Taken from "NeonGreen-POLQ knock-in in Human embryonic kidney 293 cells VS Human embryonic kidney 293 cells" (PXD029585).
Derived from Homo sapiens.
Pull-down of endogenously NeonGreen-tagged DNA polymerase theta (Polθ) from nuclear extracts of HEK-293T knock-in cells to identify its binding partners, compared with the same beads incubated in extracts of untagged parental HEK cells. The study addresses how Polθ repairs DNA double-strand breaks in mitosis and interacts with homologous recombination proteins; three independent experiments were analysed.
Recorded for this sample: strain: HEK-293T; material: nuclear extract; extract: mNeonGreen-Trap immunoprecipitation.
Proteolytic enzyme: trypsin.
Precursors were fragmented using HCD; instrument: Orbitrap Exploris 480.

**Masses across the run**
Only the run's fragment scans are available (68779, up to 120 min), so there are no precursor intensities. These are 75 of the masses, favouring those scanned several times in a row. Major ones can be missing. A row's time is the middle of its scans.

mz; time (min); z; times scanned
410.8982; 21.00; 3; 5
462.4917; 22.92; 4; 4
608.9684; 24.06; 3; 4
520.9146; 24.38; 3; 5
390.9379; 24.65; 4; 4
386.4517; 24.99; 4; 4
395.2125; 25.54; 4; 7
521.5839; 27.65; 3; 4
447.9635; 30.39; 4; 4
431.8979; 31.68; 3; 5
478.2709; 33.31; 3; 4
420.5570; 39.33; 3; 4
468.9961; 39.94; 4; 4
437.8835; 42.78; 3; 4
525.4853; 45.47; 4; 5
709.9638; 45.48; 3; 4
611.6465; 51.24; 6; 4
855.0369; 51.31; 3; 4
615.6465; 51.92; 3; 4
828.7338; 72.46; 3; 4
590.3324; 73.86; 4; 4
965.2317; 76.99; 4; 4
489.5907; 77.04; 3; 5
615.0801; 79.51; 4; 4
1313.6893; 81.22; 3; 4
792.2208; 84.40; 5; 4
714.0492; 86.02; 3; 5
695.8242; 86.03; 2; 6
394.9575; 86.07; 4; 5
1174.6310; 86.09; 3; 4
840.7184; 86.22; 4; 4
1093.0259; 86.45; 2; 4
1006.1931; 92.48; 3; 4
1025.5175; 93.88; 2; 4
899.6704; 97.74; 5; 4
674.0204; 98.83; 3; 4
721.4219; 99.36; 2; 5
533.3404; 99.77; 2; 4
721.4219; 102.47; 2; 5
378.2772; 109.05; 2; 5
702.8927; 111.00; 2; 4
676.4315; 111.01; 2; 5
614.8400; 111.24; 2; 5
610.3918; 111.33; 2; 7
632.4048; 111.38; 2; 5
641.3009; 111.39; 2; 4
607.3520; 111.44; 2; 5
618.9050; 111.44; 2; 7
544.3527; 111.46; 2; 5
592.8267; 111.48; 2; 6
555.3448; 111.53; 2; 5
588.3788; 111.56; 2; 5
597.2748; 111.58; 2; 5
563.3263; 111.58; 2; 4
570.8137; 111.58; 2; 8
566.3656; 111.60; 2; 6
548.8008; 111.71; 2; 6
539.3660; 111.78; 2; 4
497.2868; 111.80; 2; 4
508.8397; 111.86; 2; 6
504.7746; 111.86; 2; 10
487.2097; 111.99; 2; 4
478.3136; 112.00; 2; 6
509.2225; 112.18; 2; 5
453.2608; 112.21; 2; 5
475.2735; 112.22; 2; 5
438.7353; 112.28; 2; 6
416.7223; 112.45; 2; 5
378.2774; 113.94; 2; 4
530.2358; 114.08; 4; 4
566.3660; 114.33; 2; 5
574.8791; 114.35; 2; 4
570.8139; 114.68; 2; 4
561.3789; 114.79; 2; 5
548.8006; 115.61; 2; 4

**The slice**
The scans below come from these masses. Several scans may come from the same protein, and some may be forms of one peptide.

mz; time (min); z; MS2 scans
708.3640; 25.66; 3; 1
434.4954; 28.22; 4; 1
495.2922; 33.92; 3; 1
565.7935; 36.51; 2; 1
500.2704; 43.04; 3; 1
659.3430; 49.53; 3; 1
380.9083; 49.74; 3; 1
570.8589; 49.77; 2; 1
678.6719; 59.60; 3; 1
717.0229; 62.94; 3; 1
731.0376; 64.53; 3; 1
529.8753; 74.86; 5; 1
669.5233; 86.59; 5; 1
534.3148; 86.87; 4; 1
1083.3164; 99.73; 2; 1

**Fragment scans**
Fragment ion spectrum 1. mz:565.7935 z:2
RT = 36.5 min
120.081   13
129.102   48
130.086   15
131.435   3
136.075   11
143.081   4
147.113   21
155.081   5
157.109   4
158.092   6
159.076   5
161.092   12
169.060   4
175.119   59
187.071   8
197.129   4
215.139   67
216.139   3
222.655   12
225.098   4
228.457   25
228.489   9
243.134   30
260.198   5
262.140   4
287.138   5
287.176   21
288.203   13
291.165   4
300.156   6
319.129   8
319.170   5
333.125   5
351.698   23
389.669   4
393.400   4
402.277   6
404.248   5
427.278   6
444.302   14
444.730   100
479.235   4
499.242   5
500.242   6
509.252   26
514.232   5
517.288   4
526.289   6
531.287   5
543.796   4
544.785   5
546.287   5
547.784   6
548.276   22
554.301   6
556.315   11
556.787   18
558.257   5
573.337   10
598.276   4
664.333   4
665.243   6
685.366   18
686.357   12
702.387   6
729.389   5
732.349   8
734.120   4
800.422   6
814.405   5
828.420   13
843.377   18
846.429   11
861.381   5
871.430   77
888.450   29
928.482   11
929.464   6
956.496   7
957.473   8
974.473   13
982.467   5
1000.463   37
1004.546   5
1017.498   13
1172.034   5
Peak labels: [(175.119, "y1"), (288.203, "y2"), (444.302, "y3"), (573.337, "y4"), (287.176, "y4(2+)"), (702.387, "y5"), (351.698, "y5(2+)"), (888.450, "y7"), (444.730, "y7(2+)"), (1017.498, "y8"), (509.252, "y8(2+)"), (243.134, "b2"), (843.377, "b7"), (157.109, "y1-H2O"), (158.092, "y1-NH3"), (427.278, "y3-NH3"), (556.315, "y4-NH3"), (685.366, "y5-NH3"), (871.430, "y7-NH3"), (1000.463, "y8-NH3"), (500.242, "y8-H2O(2+)"), (215.139, "a2"), (556.787, "parent-H2O(2+)"), (159.076, "EG-CO internal"), (169.060, "EG-H2O internal"), (187.071, "EG internal")]
Top hit: LEEGEERLR
Assignment confidence: 0.70
Alternative assignments: LEGEEERLR, 0.30
These differ by one swap of neighbours.
Protein: Disabled homolog 2-interacting protein (DAB2IP, Q5VWQ8), if the peptide is right

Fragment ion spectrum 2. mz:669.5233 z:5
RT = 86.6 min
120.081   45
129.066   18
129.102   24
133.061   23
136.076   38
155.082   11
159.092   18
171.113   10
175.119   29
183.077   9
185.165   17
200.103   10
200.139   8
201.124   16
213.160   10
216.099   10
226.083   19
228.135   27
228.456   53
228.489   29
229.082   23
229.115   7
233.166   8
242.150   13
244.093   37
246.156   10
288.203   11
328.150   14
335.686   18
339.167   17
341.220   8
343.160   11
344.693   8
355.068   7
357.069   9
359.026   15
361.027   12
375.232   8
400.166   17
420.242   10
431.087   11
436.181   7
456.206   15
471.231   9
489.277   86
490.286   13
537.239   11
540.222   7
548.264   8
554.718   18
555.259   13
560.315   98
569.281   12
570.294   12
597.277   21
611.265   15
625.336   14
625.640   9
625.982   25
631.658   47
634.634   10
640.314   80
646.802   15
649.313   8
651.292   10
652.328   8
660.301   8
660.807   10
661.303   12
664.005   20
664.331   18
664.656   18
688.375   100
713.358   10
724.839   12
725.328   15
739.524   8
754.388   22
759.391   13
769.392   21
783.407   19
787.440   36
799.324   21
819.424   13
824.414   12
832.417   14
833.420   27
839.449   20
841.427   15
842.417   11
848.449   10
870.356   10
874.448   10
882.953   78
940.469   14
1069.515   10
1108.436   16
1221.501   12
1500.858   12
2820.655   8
Peak labels: [(175.119, "y1"), (246.156, "y2"), (625.336, "y5"), (754.388, "y6"), (940.469, "y7"), (1069.515, "y8"), (649.313, "y10(2+)"), (819.424, "y13(2+)"), (555.259, "b6"), (799.324, "b8"), (400.166, "b8(2+)"), (870.356, "b9"), (640.314, "y10-H2O(2+)"), (537.239, "b6-H2O"), (136.076, "Imm-Y"), (159.092, "Imm-W")]
Top hit: SGHSSVEDAQATMELYKLVEVEWEEHLAR
Assignment confidence: 0.90
Alternative assignments: none close
Protein: Interferon-stimulated 20 kDa exonuclease-like 2 (ISG20L2, Q9H9L3)

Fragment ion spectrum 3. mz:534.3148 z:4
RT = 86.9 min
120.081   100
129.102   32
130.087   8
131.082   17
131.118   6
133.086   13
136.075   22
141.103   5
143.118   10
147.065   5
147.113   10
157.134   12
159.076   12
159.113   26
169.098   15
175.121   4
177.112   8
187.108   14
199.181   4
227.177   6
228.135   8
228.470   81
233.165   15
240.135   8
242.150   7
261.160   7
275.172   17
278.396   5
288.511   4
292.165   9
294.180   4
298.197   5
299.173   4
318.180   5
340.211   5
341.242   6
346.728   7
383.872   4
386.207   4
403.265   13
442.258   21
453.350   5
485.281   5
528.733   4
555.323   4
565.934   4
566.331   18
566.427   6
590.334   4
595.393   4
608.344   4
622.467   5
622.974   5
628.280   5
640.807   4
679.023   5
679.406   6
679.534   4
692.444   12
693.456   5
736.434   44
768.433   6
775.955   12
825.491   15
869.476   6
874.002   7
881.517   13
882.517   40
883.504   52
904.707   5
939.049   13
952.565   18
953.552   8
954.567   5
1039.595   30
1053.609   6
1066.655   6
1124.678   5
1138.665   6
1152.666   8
Peak labels: [(147.113, "y1"), (275.172, "y3"), (403.265, "y4"), (566.331, "y5"), (679.406, "y6"), (340.211, "y6(2+)"), (736.434, "y7"), (883.504, "y8"), (442.258, "y8(2+)"), (1053.609, "y10"), (775.955, "y14(2+)"), (825.491, "y15(2+)"), (882.517, "y16(2+)"), (939.049, "y17(2+)"), (187.108, "b2"), (1138.665, "b11"), (129.102, "y1-H2O"), (130.087, "y1-NH3"), (874.002, "y16-NH3(2+)"), (169.098, "b2-H2O"), (240.135, "b3-H2O"), (159.113, "a2"), (131.082, "SA-CO internal"), (159.076, "SA internal"), (228.135, "LN internal"), (233.165, "IF-CO internal"), (261.160, "IF internal"), (292.165, "YK internal"), (299.173, "ALN internal"), (318.180, "GIF internal"), (120.081, "Imm-F"), (136.075, "Imm-Y")]
Top hit: VSALNVLRDLGIFGLYKGAK
Assignment confidence: 0.99
Alternative assignments: none close
Protein: Electrogenic aspartate/glutamate antiporter SLC25A12, mitochondrial (SLC25A12, O75746)

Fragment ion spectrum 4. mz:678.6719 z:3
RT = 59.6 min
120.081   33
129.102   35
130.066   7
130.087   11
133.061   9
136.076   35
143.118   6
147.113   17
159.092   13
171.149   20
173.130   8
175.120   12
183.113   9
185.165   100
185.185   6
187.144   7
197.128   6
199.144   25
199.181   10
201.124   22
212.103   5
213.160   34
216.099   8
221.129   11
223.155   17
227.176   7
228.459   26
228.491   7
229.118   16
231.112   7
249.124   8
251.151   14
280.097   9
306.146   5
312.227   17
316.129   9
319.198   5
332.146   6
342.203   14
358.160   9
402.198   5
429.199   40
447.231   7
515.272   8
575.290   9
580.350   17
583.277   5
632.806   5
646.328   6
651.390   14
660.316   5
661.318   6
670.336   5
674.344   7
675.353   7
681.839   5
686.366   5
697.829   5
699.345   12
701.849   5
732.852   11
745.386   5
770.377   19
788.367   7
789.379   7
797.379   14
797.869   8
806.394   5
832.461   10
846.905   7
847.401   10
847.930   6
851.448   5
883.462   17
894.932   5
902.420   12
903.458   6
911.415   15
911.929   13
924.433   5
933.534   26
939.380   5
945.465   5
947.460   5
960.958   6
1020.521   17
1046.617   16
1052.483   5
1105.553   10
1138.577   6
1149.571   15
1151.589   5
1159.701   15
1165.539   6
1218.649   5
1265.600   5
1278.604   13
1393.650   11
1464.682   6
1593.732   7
Peak labels: [(332.146, "y3"), (429.199, "y4"), (699.345, "y6"), (770.377, "y7"), (883.462, "y8"), (1020.521, "y9"), (1149.571, "y10"), (575.290, "y10(2+)"), (1278.604, "y11"), (1464.682, "y12"), (732.852, "y12(2+)"), (1593.732, "y13"), (797.379, "y13(2+)"), (846.905, "y14(2+)"), (911.415, "y15(2+)"), (960.958, "y16(2+)"), (213.160, "b2"), (342.203, "b3"), (632.806, "b10(2+)"), (788.367, "y13-H2O(2+)"), (902.420, "y15-H2O(2+)"), (185.165, "a2"), (358.160, "EVE internal"), (159.092, "Imm-W"), (847.401, "y14(2+) isotope")]
Top hit: LVEVEWEEHLARNPPTD
Assignment confidence: 0.99
Alternative assignments: none close
Protein: Interferon-stimulated 20 kDa exonuclease-like 2 (ISG20L2, Q9H9L3)

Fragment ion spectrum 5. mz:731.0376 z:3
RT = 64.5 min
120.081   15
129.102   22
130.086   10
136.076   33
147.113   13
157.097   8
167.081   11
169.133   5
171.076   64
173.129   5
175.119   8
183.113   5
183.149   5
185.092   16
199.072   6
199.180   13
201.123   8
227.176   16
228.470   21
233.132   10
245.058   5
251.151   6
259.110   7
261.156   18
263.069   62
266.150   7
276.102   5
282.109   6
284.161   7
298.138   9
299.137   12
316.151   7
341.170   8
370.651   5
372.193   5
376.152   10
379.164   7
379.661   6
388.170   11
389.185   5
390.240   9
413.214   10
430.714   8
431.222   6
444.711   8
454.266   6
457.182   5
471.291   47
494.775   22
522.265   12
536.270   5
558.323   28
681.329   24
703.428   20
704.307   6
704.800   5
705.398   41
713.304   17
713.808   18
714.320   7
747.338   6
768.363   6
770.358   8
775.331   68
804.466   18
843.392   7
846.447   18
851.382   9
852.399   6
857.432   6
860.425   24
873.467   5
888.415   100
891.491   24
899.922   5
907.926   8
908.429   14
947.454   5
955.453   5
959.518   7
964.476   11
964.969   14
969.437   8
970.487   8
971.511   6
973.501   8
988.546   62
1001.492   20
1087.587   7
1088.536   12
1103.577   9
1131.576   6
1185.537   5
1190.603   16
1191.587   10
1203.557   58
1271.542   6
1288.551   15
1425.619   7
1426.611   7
Peak labels: [(147.113, "y1"), (261.156, "y2"), (471.291, "y4"), (558.323, "y5"), (705.398, "y6"), (804.466, "y7"), (891.491, "y8"), (988.546, "y9"), (494.775, "y9(2+)"), (1103.577, "y10"), (1190.603, "y11"), (775.331, "b8"), (388.170, "b8(2+)"), (888.415, "b9"), (444.711, "b9(2+)"), (1001.492, "b10"), (1088.536, "b11"), (1203.557, "b12"), (129.102, "y1-H2O"), (130.086, "y1-NH3"), (454.266, "y4-NH3"), (971.511, "y9-NH3"), (379.164, "b8-H2O(2+)"), (379.661, "b8-NH3(2+)"), (1185.537, "b12-H2O"), (852.399, "b17-NH3(2+)"), (747.338, "a8"), (860.425, "a9"), (973.501, "a10"), (157.097, "PS-CO internal"), (167.081, "PS-H2O internal"), (173.129, "LS-CO internal"), (183.113, "LS-H2O internal"), (185.092, "PS internal"), (199.180, "IL-CO internal"), (201.123, "LS internal"), (227.176, "IL internal"), (266.150, "PSV-H2O internal"), (284.161, "PSV internal"), (298.138, "LSD-H2O internal"), (316.151, "LSD internal"), (120.081, "Imm-F")]
Top hit: SGSDRNSAILSDPSVFSPLNK
Assignment confidence: 0.99
Alternative assignments: none close
Protein: Histone-lysine N-methyltransferase 2A (KMT2A, Q03164)

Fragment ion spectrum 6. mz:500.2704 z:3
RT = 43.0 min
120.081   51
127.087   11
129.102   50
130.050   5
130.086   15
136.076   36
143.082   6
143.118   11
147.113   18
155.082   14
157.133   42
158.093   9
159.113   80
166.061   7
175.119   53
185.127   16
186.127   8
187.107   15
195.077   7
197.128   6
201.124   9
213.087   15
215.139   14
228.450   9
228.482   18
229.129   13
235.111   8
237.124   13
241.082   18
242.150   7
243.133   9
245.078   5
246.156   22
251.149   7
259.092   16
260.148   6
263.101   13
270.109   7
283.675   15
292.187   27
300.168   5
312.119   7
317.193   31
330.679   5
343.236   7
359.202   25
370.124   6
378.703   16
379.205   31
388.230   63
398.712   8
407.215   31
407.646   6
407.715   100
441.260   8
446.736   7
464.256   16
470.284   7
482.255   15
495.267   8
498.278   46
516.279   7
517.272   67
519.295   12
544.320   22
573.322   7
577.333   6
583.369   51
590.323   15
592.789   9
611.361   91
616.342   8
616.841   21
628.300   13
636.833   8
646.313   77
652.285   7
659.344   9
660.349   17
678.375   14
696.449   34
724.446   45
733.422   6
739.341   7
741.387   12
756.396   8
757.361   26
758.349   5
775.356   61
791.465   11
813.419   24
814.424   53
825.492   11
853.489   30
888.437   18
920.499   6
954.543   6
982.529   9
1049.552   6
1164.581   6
Peak labels: [(175.119, "y1"), (246.156, "y2"), (317.193, "y3"), (388.230, "y4"), (517.272, "y5"), (646.313, "y6"), (775.356, "y7"), (888.437, "y8"), (441.260, "b4"), (498.278, "b5"), (611.361, "b6"), (724.446, "b7"), (853.489, "b8"), (982.529, "b9"), (158.093, "y1-NH3"), (229.129, "y2-NH3"), (300.168, "y3-NH3"), (628.300, "y6-H2O"), (470.284, "a5"), (583.369, "a6"), (696.449, "a7"), (825.492, "a8")]
Top hit: GRVQGLLEEEAAAR
Assignment confidence: 0.99
Alternative assignments: none close
Protein: Sterile alpha motif domain-containing protein 1 (SAMD1, Q6SPF0)

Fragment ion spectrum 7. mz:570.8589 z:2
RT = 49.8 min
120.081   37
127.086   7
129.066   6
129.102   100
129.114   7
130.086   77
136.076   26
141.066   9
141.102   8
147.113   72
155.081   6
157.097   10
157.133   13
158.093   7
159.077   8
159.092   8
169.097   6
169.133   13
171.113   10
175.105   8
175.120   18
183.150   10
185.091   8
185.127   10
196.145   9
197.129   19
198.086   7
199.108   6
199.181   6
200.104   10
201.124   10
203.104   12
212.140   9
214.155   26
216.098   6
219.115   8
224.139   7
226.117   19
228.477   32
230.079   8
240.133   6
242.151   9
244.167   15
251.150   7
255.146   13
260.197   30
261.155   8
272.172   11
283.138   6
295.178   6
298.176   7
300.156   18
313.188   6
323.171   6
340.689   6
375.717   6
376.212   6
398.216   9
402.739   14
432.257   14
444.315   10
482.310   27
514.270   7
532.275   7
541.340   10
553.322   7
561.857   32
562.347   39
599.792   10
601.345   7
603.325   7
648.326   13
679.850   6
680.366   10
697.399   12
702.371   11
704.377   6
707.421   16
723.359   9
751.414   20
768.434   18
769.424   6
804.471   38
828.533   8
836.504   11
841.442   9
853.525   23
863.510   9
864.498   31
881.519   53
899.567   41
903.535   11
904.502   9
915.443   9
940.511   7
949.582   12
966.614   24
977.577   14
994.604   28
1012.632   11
Peak labels: [(147.113, "y1"), (260.197, "y2"), (444.315, "y4"), (828.533, "y7"), (899.567, "y8"), (242.151, "b2"), (313.188, "b3"), (697.399, "b6"), (768.434, "b7"), (881.519, "b8"), (994.604, "b9"), (129.102, "y1-H2O"), (130.086, "y1-NH3"), (541.340, "y5-H2O"), (224.139, "b2-H2O"), (295.178, "b3-H2O"), (680.366, "b6-NH3"), (340.689, "b6-NH3(2+)"), (751.414, "b7-NH3"), (375.717, "b7-H2O(2+)"), (376.212, "b7-NH3(2+)"), (863.510, "b8-H2O"), (864.498, "b8-NH3"), (432.257, "b8-H2O(2+)"), (977.577, "b9-NH3"), (214.155, "a2"), (853.525, "a8"), (966.614, "a9"), (561.857, "parent-H2O(2+)"), (562.347, "parent-NH3(2+)"), (157.133, "LA-CO internal"), (185.127, "LA internal"), (300.156, "DAL internal"), (129.114, "Imm-R")]
Top hit: QLALRDALLK
Assignment confidence: 0.99
Alternative assignments: none close
Protein: Protein SDA1 homolog (SDAD1, Q9NVU7)
Likely also present: TTTGPPHLVPPQPLPR [z=3] - y1 175.120, b2 203.104, y2 272.172, y4 482.310, y6 707.421, y7 804.471, y8 903.535

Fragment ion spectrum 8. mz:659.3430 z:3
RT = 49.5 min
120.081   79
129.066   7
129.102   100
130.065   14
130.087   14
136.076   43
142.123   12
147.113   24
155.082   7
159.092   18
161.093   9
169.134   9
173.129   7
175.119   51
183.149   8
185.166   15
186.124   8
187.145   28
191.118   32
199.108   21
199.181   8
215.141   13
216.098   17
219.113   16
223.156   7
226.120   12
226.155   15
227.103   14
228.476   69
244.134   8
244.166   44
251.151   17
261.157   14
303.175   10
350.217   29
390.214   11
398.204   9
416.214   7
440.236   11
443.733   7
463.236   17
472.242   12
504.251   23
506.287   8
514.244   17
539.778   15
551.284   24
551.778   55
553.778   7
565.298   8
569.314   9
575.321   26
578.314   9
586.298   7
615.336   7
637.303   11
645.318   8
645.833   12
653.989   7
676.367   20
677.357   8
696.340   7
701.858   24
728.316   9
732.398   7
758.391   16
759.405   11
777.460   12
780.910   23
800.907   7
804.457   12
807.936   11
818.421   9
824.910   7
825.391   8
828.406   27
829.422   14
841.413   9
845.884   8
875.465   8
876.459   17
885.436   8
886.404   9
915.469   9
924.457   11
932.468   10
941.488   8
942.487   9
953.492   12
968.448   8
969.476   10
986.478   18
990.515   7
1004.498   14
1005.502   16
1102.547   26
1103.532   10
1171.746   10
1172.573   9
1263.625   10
Peak labels: [(147.113, "y1"), (244.166, "y2"), (575.321, "y5"), (676.367, "y6"), (804.457, "y7"), (1263.625, "y11"), (780.910, "y14(2+)"), (924.457, "y17(2+)"), (186.124, "b2"), (416.214, "b4"), (828.406, "b8"), (885.436, "b9"), (986.478, "b10"), (1172.573, "b11"), (915.469, "b17(2+)"), (129.102, "y1-H2O"), (130.087, "y1-NH3"), (226.155, "y2-H2O"), (398.204, "b4-H2O"), (120.081, "Imm-F"), (159.092, "Imm-W")]
Top hit: KGETPTVDGTWKTPSFPK
Assignment confidence: 0.99
Alternative assignments: none close
Protein: Interferon-stimulated 20 kDa exonuclease-like 2 (ISG20L2, Q9H9L3)

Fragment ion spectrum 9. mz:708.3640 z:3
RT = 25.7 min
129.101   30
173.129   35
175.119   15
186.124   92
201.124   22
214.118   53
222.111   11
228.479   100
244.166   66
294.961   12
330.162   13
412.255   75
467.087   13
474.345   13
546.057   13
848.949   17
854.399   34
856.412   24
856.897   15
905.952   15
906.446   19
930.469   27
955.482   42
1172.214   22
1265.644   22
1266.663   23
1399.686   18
Peak labels: [(244.166, "y2"), (412.255, "y4"), (1265.644, "y12"), (905.952, "y17(2+)"), (214.118, "b2"), (955.482, "b9"), (856.412, "b16(2+)"), (129.101, "y1-H2O"), (186.124, "a2"), (906.446, "y17(2+) isotope")]
Top hit: NVVDSSQKPTPSAREDPAPK
Assignment confidence: 0.90
Alternative assignments: none close
Protein: Histone-lysine N-methyltransferase 2A (KMT2A, Q03164)

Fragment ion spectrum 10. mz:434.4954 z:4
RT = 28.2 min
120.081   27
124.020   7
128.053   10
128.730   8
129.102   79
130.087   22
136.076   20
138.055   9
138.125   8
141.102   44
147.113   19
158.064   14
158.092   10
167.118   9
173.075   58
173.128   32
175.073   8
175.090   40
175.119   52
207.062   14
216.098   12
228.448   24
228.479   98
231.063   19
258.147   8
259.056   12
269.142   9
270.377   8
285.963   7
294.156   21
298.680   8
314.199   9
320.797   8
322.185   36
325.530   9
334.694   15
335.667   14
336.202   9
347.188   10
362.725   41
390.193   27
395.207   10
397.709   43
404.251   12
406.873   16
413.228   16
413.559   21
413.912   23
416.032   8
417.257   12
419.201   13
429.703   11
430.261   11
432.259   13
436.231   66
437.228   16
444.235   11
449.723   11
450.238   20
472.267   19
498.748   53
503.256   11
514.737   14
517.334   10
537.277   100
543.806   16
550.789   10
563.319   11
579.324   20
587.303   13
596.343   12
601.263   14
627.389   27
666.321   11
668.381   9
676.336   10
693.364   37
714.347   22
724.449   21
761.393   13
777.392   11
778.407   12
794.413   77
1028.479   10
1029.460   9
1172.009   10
Peak labels: [(147.113, "y1"), (417.257, "y3"), (627.389, "y5"), (314.199, "y5(2+)"), (724.449, "y6"), (362.725, "y6(2+)"), (325.530, "y8(3+)"), (761.393, "b7"), (449.723, "b8(2+)"), (129.102, "y1-H2O"), (130.087, "y1-NH3"), (173.128, "a2")]
Top hit: SLTRDTSHIPPLNRK
Assignment confidence: 0.90
Alternative assignments: none close
Protein: Interferon-stimulated 20 kDa exonuclease-like 2 (ISG20L2, Q9H9L3)

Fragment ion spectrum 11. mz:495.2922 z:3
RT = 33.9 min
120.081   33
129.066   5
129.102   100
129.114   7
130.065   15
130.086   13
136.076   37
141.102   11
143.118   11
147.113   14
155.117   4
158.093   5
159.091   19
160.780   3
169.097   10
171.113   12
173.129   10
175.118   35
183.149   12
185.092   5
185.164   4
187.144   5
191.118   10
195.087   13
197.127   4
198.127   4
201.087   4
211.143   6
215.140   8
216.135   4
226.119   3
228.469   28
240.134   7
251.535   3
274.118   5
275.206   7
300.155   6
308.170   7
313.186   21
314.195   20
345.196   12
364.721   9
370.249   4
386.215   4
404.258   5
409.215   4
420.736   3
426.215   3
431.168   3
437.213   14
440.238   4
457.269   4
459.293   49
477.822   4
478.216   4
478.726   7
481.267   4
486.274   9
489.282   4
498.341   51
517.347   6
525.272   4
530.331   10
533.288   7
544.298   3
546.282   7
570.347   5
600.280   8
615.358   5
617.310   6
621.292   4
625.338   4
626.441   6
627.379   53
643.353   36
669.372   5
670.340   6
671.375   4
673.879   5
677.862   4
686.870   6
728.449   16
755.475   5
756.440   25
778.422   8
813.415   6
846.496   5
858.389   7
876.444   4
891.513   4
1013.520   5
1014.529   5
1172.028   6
Peak labels: [(147.113, "y1"), (275.206, "y2"), (459.293, "y4"), (530.331, "y5"), (627.379, "y6"), (314.195, "y6(2+)"), (364.721, "y7(2+)"), (370.249, "b4"), (457.269, "b5"), (643.353, "b6"), (756.440, "b7"), (669.372, "b13(2+)"), (129.102, "y1-H2O"), (130.086, "y1-NH3"), (625.338, "b6-H2O"), (420.736, "b8-NH3(2+)"), (615.358, "a6"), (728.449, "a7"), (489.282, "parent-H2O(3+)"), (313.186, "PSK internal"), (486.274, "VSWL internal"), (159.091, "Imm-W")]
Top hit: KAAVSWLTPAPSKK
Assignment confidence: 0.99
Alternative assignments: none close
Protein: Interferon-stimulated 20 kDa exonuclease-like 2 (ISG20L2, Q9H9L3)
Likely also present: HGIEYQEKPLLR [z=3] - y1 175.118, b2 195.087, b3 308.170, b4 437.213, y4 498.341, b5 600.280, y6 755.475

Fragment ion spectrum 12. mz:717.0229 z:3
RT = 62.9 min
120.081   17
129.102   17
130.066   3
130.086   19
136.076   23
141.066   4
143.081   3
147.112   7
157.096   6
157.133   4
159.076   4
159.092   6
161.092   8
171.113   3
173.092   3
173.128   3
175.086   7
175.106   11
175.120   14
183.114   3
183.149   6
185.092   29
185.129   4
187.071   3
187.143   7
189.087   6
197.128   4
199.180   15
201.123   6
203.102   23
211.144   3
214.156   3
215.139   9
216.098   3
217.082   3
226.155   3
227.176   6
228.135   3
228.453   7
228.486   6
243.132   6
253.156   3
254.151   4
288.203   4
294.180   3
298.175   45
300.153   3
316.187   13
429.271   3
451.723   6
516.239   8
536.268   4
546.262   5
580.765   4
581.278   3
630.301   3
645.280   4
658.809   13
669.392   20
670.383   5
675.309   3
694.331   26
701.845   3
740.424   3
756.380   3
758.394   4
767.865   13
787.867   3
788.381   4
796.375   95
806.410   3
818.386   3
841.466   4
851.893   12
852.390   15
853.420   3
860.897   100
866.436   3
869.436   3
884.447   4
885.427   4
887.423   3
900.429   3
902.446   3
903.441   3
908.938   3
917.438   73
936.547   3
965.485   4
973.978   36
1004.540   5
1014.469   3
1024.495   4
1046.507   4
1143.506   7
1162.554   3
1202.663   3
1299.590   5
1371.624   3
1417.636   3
Peak labels: [(175.120, "y1"), (546.262, "y4"), (675.309, "y5"), (902.446, "y7"), (451.723, "y7(2+)"), (516.239, "y8(2+)"), (580.765, "y9(2+)"), (630.301, "y10(2+)"), (658.809, "y11(2+)"), (694.331, "y12(2+)"), (767.865, "y13(2+)"), (796.375, "y14(2+)"), (860.897, "y15(2+)"), (917.438, "y16(2+)"), (973.978, "y17(2+)"), (1024.495, "y18(2+)"), (203.102, "b2"), (316.187, "b3"), (429.271, "b4"), (866.436, "b16(2+)"), (884.447, "y7-H2O"), (885.427, "y7-NH3"), (1014.469, "y8-NH3"), (1143.506, "y9-NH3"), (1299.590, "y11-NH3"), (787.867, "y14-NH3(2+)"), (851.893, "y15-H2O(2+)"), (852.390, "y15-NH3(2+)"), (908.938, "y16-NH3(2+)"), (185.092, "b2-H2O"), (298.175, "b3-H2O"), (175.106, "a2"), (129.102, "GV-CO internal"), (157.096, "GV internal"), (159.076, "EG-CO internal"), (187.071, "EG internal"), (187.143, "TL-CO internal"), (197.128, "TL-H2O internal"), (199.180, "LL-CO internal"), (215.139, "TL internal"), (227.176, "LL internal"), (228.135, "AGV internal"), (243.132, "LE internal"), (300.153, "LEG internal"), (120.081, "Imm-F")]
Top hit: TTLLEGFAGVEEAREQNER
Assignment confidence: 0.99
Alternative assignments: none close
Protein: Nuclear pore complex protein Nup214 (NUP214, P35658)
Likely also present: QLVKPEQLPIYTAPPLQSK [z=3] - y1 147.112, y6 669.392, y7 740.424, b8 936.547, y9 1004.540

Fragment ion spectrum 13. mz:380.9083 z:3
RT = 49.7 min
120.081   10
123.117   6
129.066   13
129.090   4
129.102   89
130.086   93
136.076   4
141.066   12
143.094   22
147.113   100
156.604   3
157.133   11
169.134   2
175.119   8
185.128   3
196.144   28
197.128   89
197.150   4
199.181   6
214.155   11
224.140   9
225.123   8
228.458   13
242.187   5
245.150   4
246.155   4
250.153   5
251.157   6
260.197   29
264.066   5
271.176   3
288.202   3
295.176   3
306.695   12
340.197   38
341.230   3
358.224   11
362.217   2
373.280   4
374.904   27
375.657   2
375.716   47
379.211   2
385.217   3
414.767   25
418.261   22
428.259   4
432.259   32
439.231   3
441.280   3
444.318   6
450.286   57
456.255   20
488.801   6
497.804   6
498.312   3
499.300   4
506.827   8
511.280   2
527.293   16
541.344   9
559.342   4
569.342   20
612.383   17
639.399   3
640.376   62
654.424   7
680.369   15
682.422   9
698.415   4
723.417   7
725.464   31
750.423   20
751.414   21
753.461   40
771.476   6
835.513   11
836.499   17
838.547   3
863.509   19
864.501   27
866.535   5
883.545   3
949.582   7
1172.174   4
Same neutral mass as scan 7, at another charge and at about the same time. The peaks in common include scan 7's y1, y2 and y4.
Peak labels: [(147.113, "y1"), (260.197, "y2"), (373.280, "y3"), (444.318, "y4"), (559.342, "y5"), (358.224, "y6(2+)"), (414.767, "y7(2+)"), (450.286, "y8(2+)"), (506.827, "y9(2+)"), (497.804, "b9(2+)"), (129.102, "y1-H2O"), (130.086, "y1-NH3"), (242.187, "y2-H2O"), (698.415, "y6-NH3"), (441.280, "y8-H2O(2+)"), (498.312, "y9-NH3(2+)"), (224.140, "b2-H2O"), (225.123, "b2-NH3"), (295.176, "b3-H2O"), (680.369, "b6-NH3"), (340.197, "b6-H2O(2+)"), (750.423, "b7-H2O"), (751.414, "b7-NH3"), (375.716, "b7-H2O(2+)"), (863.509, "b8-H2O"), (432.259, "b8-H2O(2+)"), (488.801, "b9-H2O(2+)"), (214.155, "a2"), (374.904, "parent-H2O(3+)"), (157.133, "LA-CO internal"), (185.128, "LA internal"), (341.230, "ALR internal"), (385.217, "LRD internal"), (456.255, "ALRD internal")]
Top hit: QLALRDALLK
Assignment confidence: 0.99
Alternative assignments: none close
Protein: Protein SDA1 homolog (SDAD1, Q9NVU7)

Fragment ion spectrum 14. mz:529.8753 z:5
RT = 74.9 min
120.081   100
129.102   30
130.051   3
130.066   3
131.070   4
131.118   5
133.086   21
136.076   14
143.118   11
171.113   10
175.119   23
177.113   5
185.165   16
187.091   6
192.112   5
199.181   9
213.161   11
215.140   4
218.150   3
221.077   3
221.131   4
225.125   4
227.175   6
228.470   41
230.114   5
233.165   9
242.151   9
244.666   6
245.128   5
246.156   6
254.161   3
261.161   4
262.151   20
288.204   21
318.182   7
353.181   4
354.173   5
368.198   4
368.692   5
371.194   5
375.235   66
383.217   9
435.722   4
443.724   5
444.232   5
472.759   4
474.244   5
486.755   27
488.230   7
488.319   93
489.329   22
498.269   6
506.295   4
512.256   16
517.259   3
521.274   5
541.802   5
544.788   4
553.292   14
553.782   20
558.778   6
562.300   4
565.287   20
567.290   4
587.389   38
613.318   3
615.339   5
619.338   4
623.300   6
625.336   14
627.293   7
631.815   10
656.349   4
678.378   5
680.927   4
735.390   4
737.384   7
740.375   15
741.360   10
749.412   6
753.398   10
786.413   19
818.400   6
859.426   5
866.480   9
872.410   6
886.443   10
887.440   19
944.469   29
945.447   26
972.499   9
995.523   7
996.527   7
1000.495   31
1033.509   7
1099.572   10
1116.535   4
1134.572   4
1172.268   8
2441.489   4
Peak labels: [(175.119, "y1"), (246.156, "y2"), (383.217, "y3"), (192.112, "y3(2+)"), (512.256, "y4"), (625.336, "y5"), (753.398, "y6"), (866.480, "y7"), (995.523, "y8"), (498.269, "y8(2+)"), (562.300, "y9(2+)"), (656.349, "b5"), (886.443, "b7"), (443.724, "b7(2+)"), (1033.509, "b8"), (517.259, "b8(2+)"), (1134.572, "b9"), (631.815, "b10(2+)"), (735.390, "y6-H2O"), (368.198, "y6-H2O(2+)"), (368.692, "y6-NH3(2+)"), (553.292, "y9-H2O(2+)"), (553.782, "y9-NH3(2+)"), (740.375, "b6-NH3"), (1116.535, "b9-H2O"), (558.778, "b9-H2O(2+)"), (623.300, "b10-NH3(2+)"), (353.181, "LQE-H2O internal"), (371.194, "LQE internal"), (120.081, "Imm-F"), (136.076, "Imm-Y"), (996.527, "y8 isotope")]
Top hit: KHLNYTEFTQFLQELQLEHAR
Assignment confidence: 0.99
Alternative assignments: none close
Protein: Electrogenic aspartate/glutamate antiporter SLC25A12, mitochondrial (SLC25A12, O75746)

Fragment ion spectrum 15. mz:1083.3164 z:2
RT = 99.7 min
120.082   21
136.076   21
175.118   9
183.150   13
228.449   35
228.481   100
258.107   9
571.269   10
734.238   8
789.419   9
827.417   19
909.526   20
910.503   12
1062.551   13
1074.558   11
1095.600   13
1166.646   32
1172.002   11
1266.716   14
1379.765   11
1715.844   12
Peak labels: none
Top hit: unassigned

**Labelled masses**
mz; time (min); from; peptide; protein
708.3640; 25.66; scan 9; NVVDSSQKPTPSAREDPAPK; KMT2A
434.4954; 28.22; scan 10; SLTRDTSHIPPLNRK; ISG20L2
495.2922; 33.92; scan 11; KAAVSWLTPAPSKK; ISG20L2
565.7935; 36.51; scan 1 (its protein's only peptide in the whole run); LEEGEERLR (uncertain); DAB2IP, if the peptide is right (rests on one peptide)
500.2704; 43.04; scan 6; GRVQGLLEEEAAAR; SAMD1
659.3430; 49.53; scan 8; KGETPTVDGTWKTPSFPK; ISG20L2
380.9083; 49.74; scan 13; QLALRDALLK; SDAD1
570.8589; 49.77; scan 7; QLALRDALLK; SDAD1
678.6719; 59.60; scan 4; LVEVEWEEHLARNPPTD; ISG20L2
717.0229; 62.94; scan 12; TTLLEGFAGVEEAREQNER; NUP214
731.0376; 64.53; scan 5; SGSDRNSAILSDPSVFSPLNK; KMT2A
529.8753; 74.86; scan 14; KHLNYTEFTQFLQELQLEHAR; SLC25A12
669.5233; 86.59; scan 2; SGHSSVEDAQATMELYKLVEVEWEEHLAR; ISG20L2
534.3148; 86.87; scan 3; VSALNVLRDLGIFGLYKGAK; SLC25A12
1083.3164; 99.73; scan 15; unlabelled; -

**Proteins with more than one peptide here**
- Scans 2, 4, 8, 10 and 11: 5 peptides of Interferon-stimulated 20 kDa exonuclease-like 2 (ISG20L2, Q9H9L3). These scans cover residues 61-78, 95-108, 278-292 and 320-353 of its 353 residues.
- Scans 3 and 14: 2 peptides of Electrogenic aspartate/glutamate antiporter SLC25A12, mitochondrial (SLC25A12, O75746). These scans cover residues 143-163 and 466-485 of its 678 residues.
- Scans 5 and 9: 2 peptides of Histone-lysine N-methyltransferase 2A (KMT2A, Q03164). These scans cover residues 181-201 and 1236-1255 of its 3969 residues.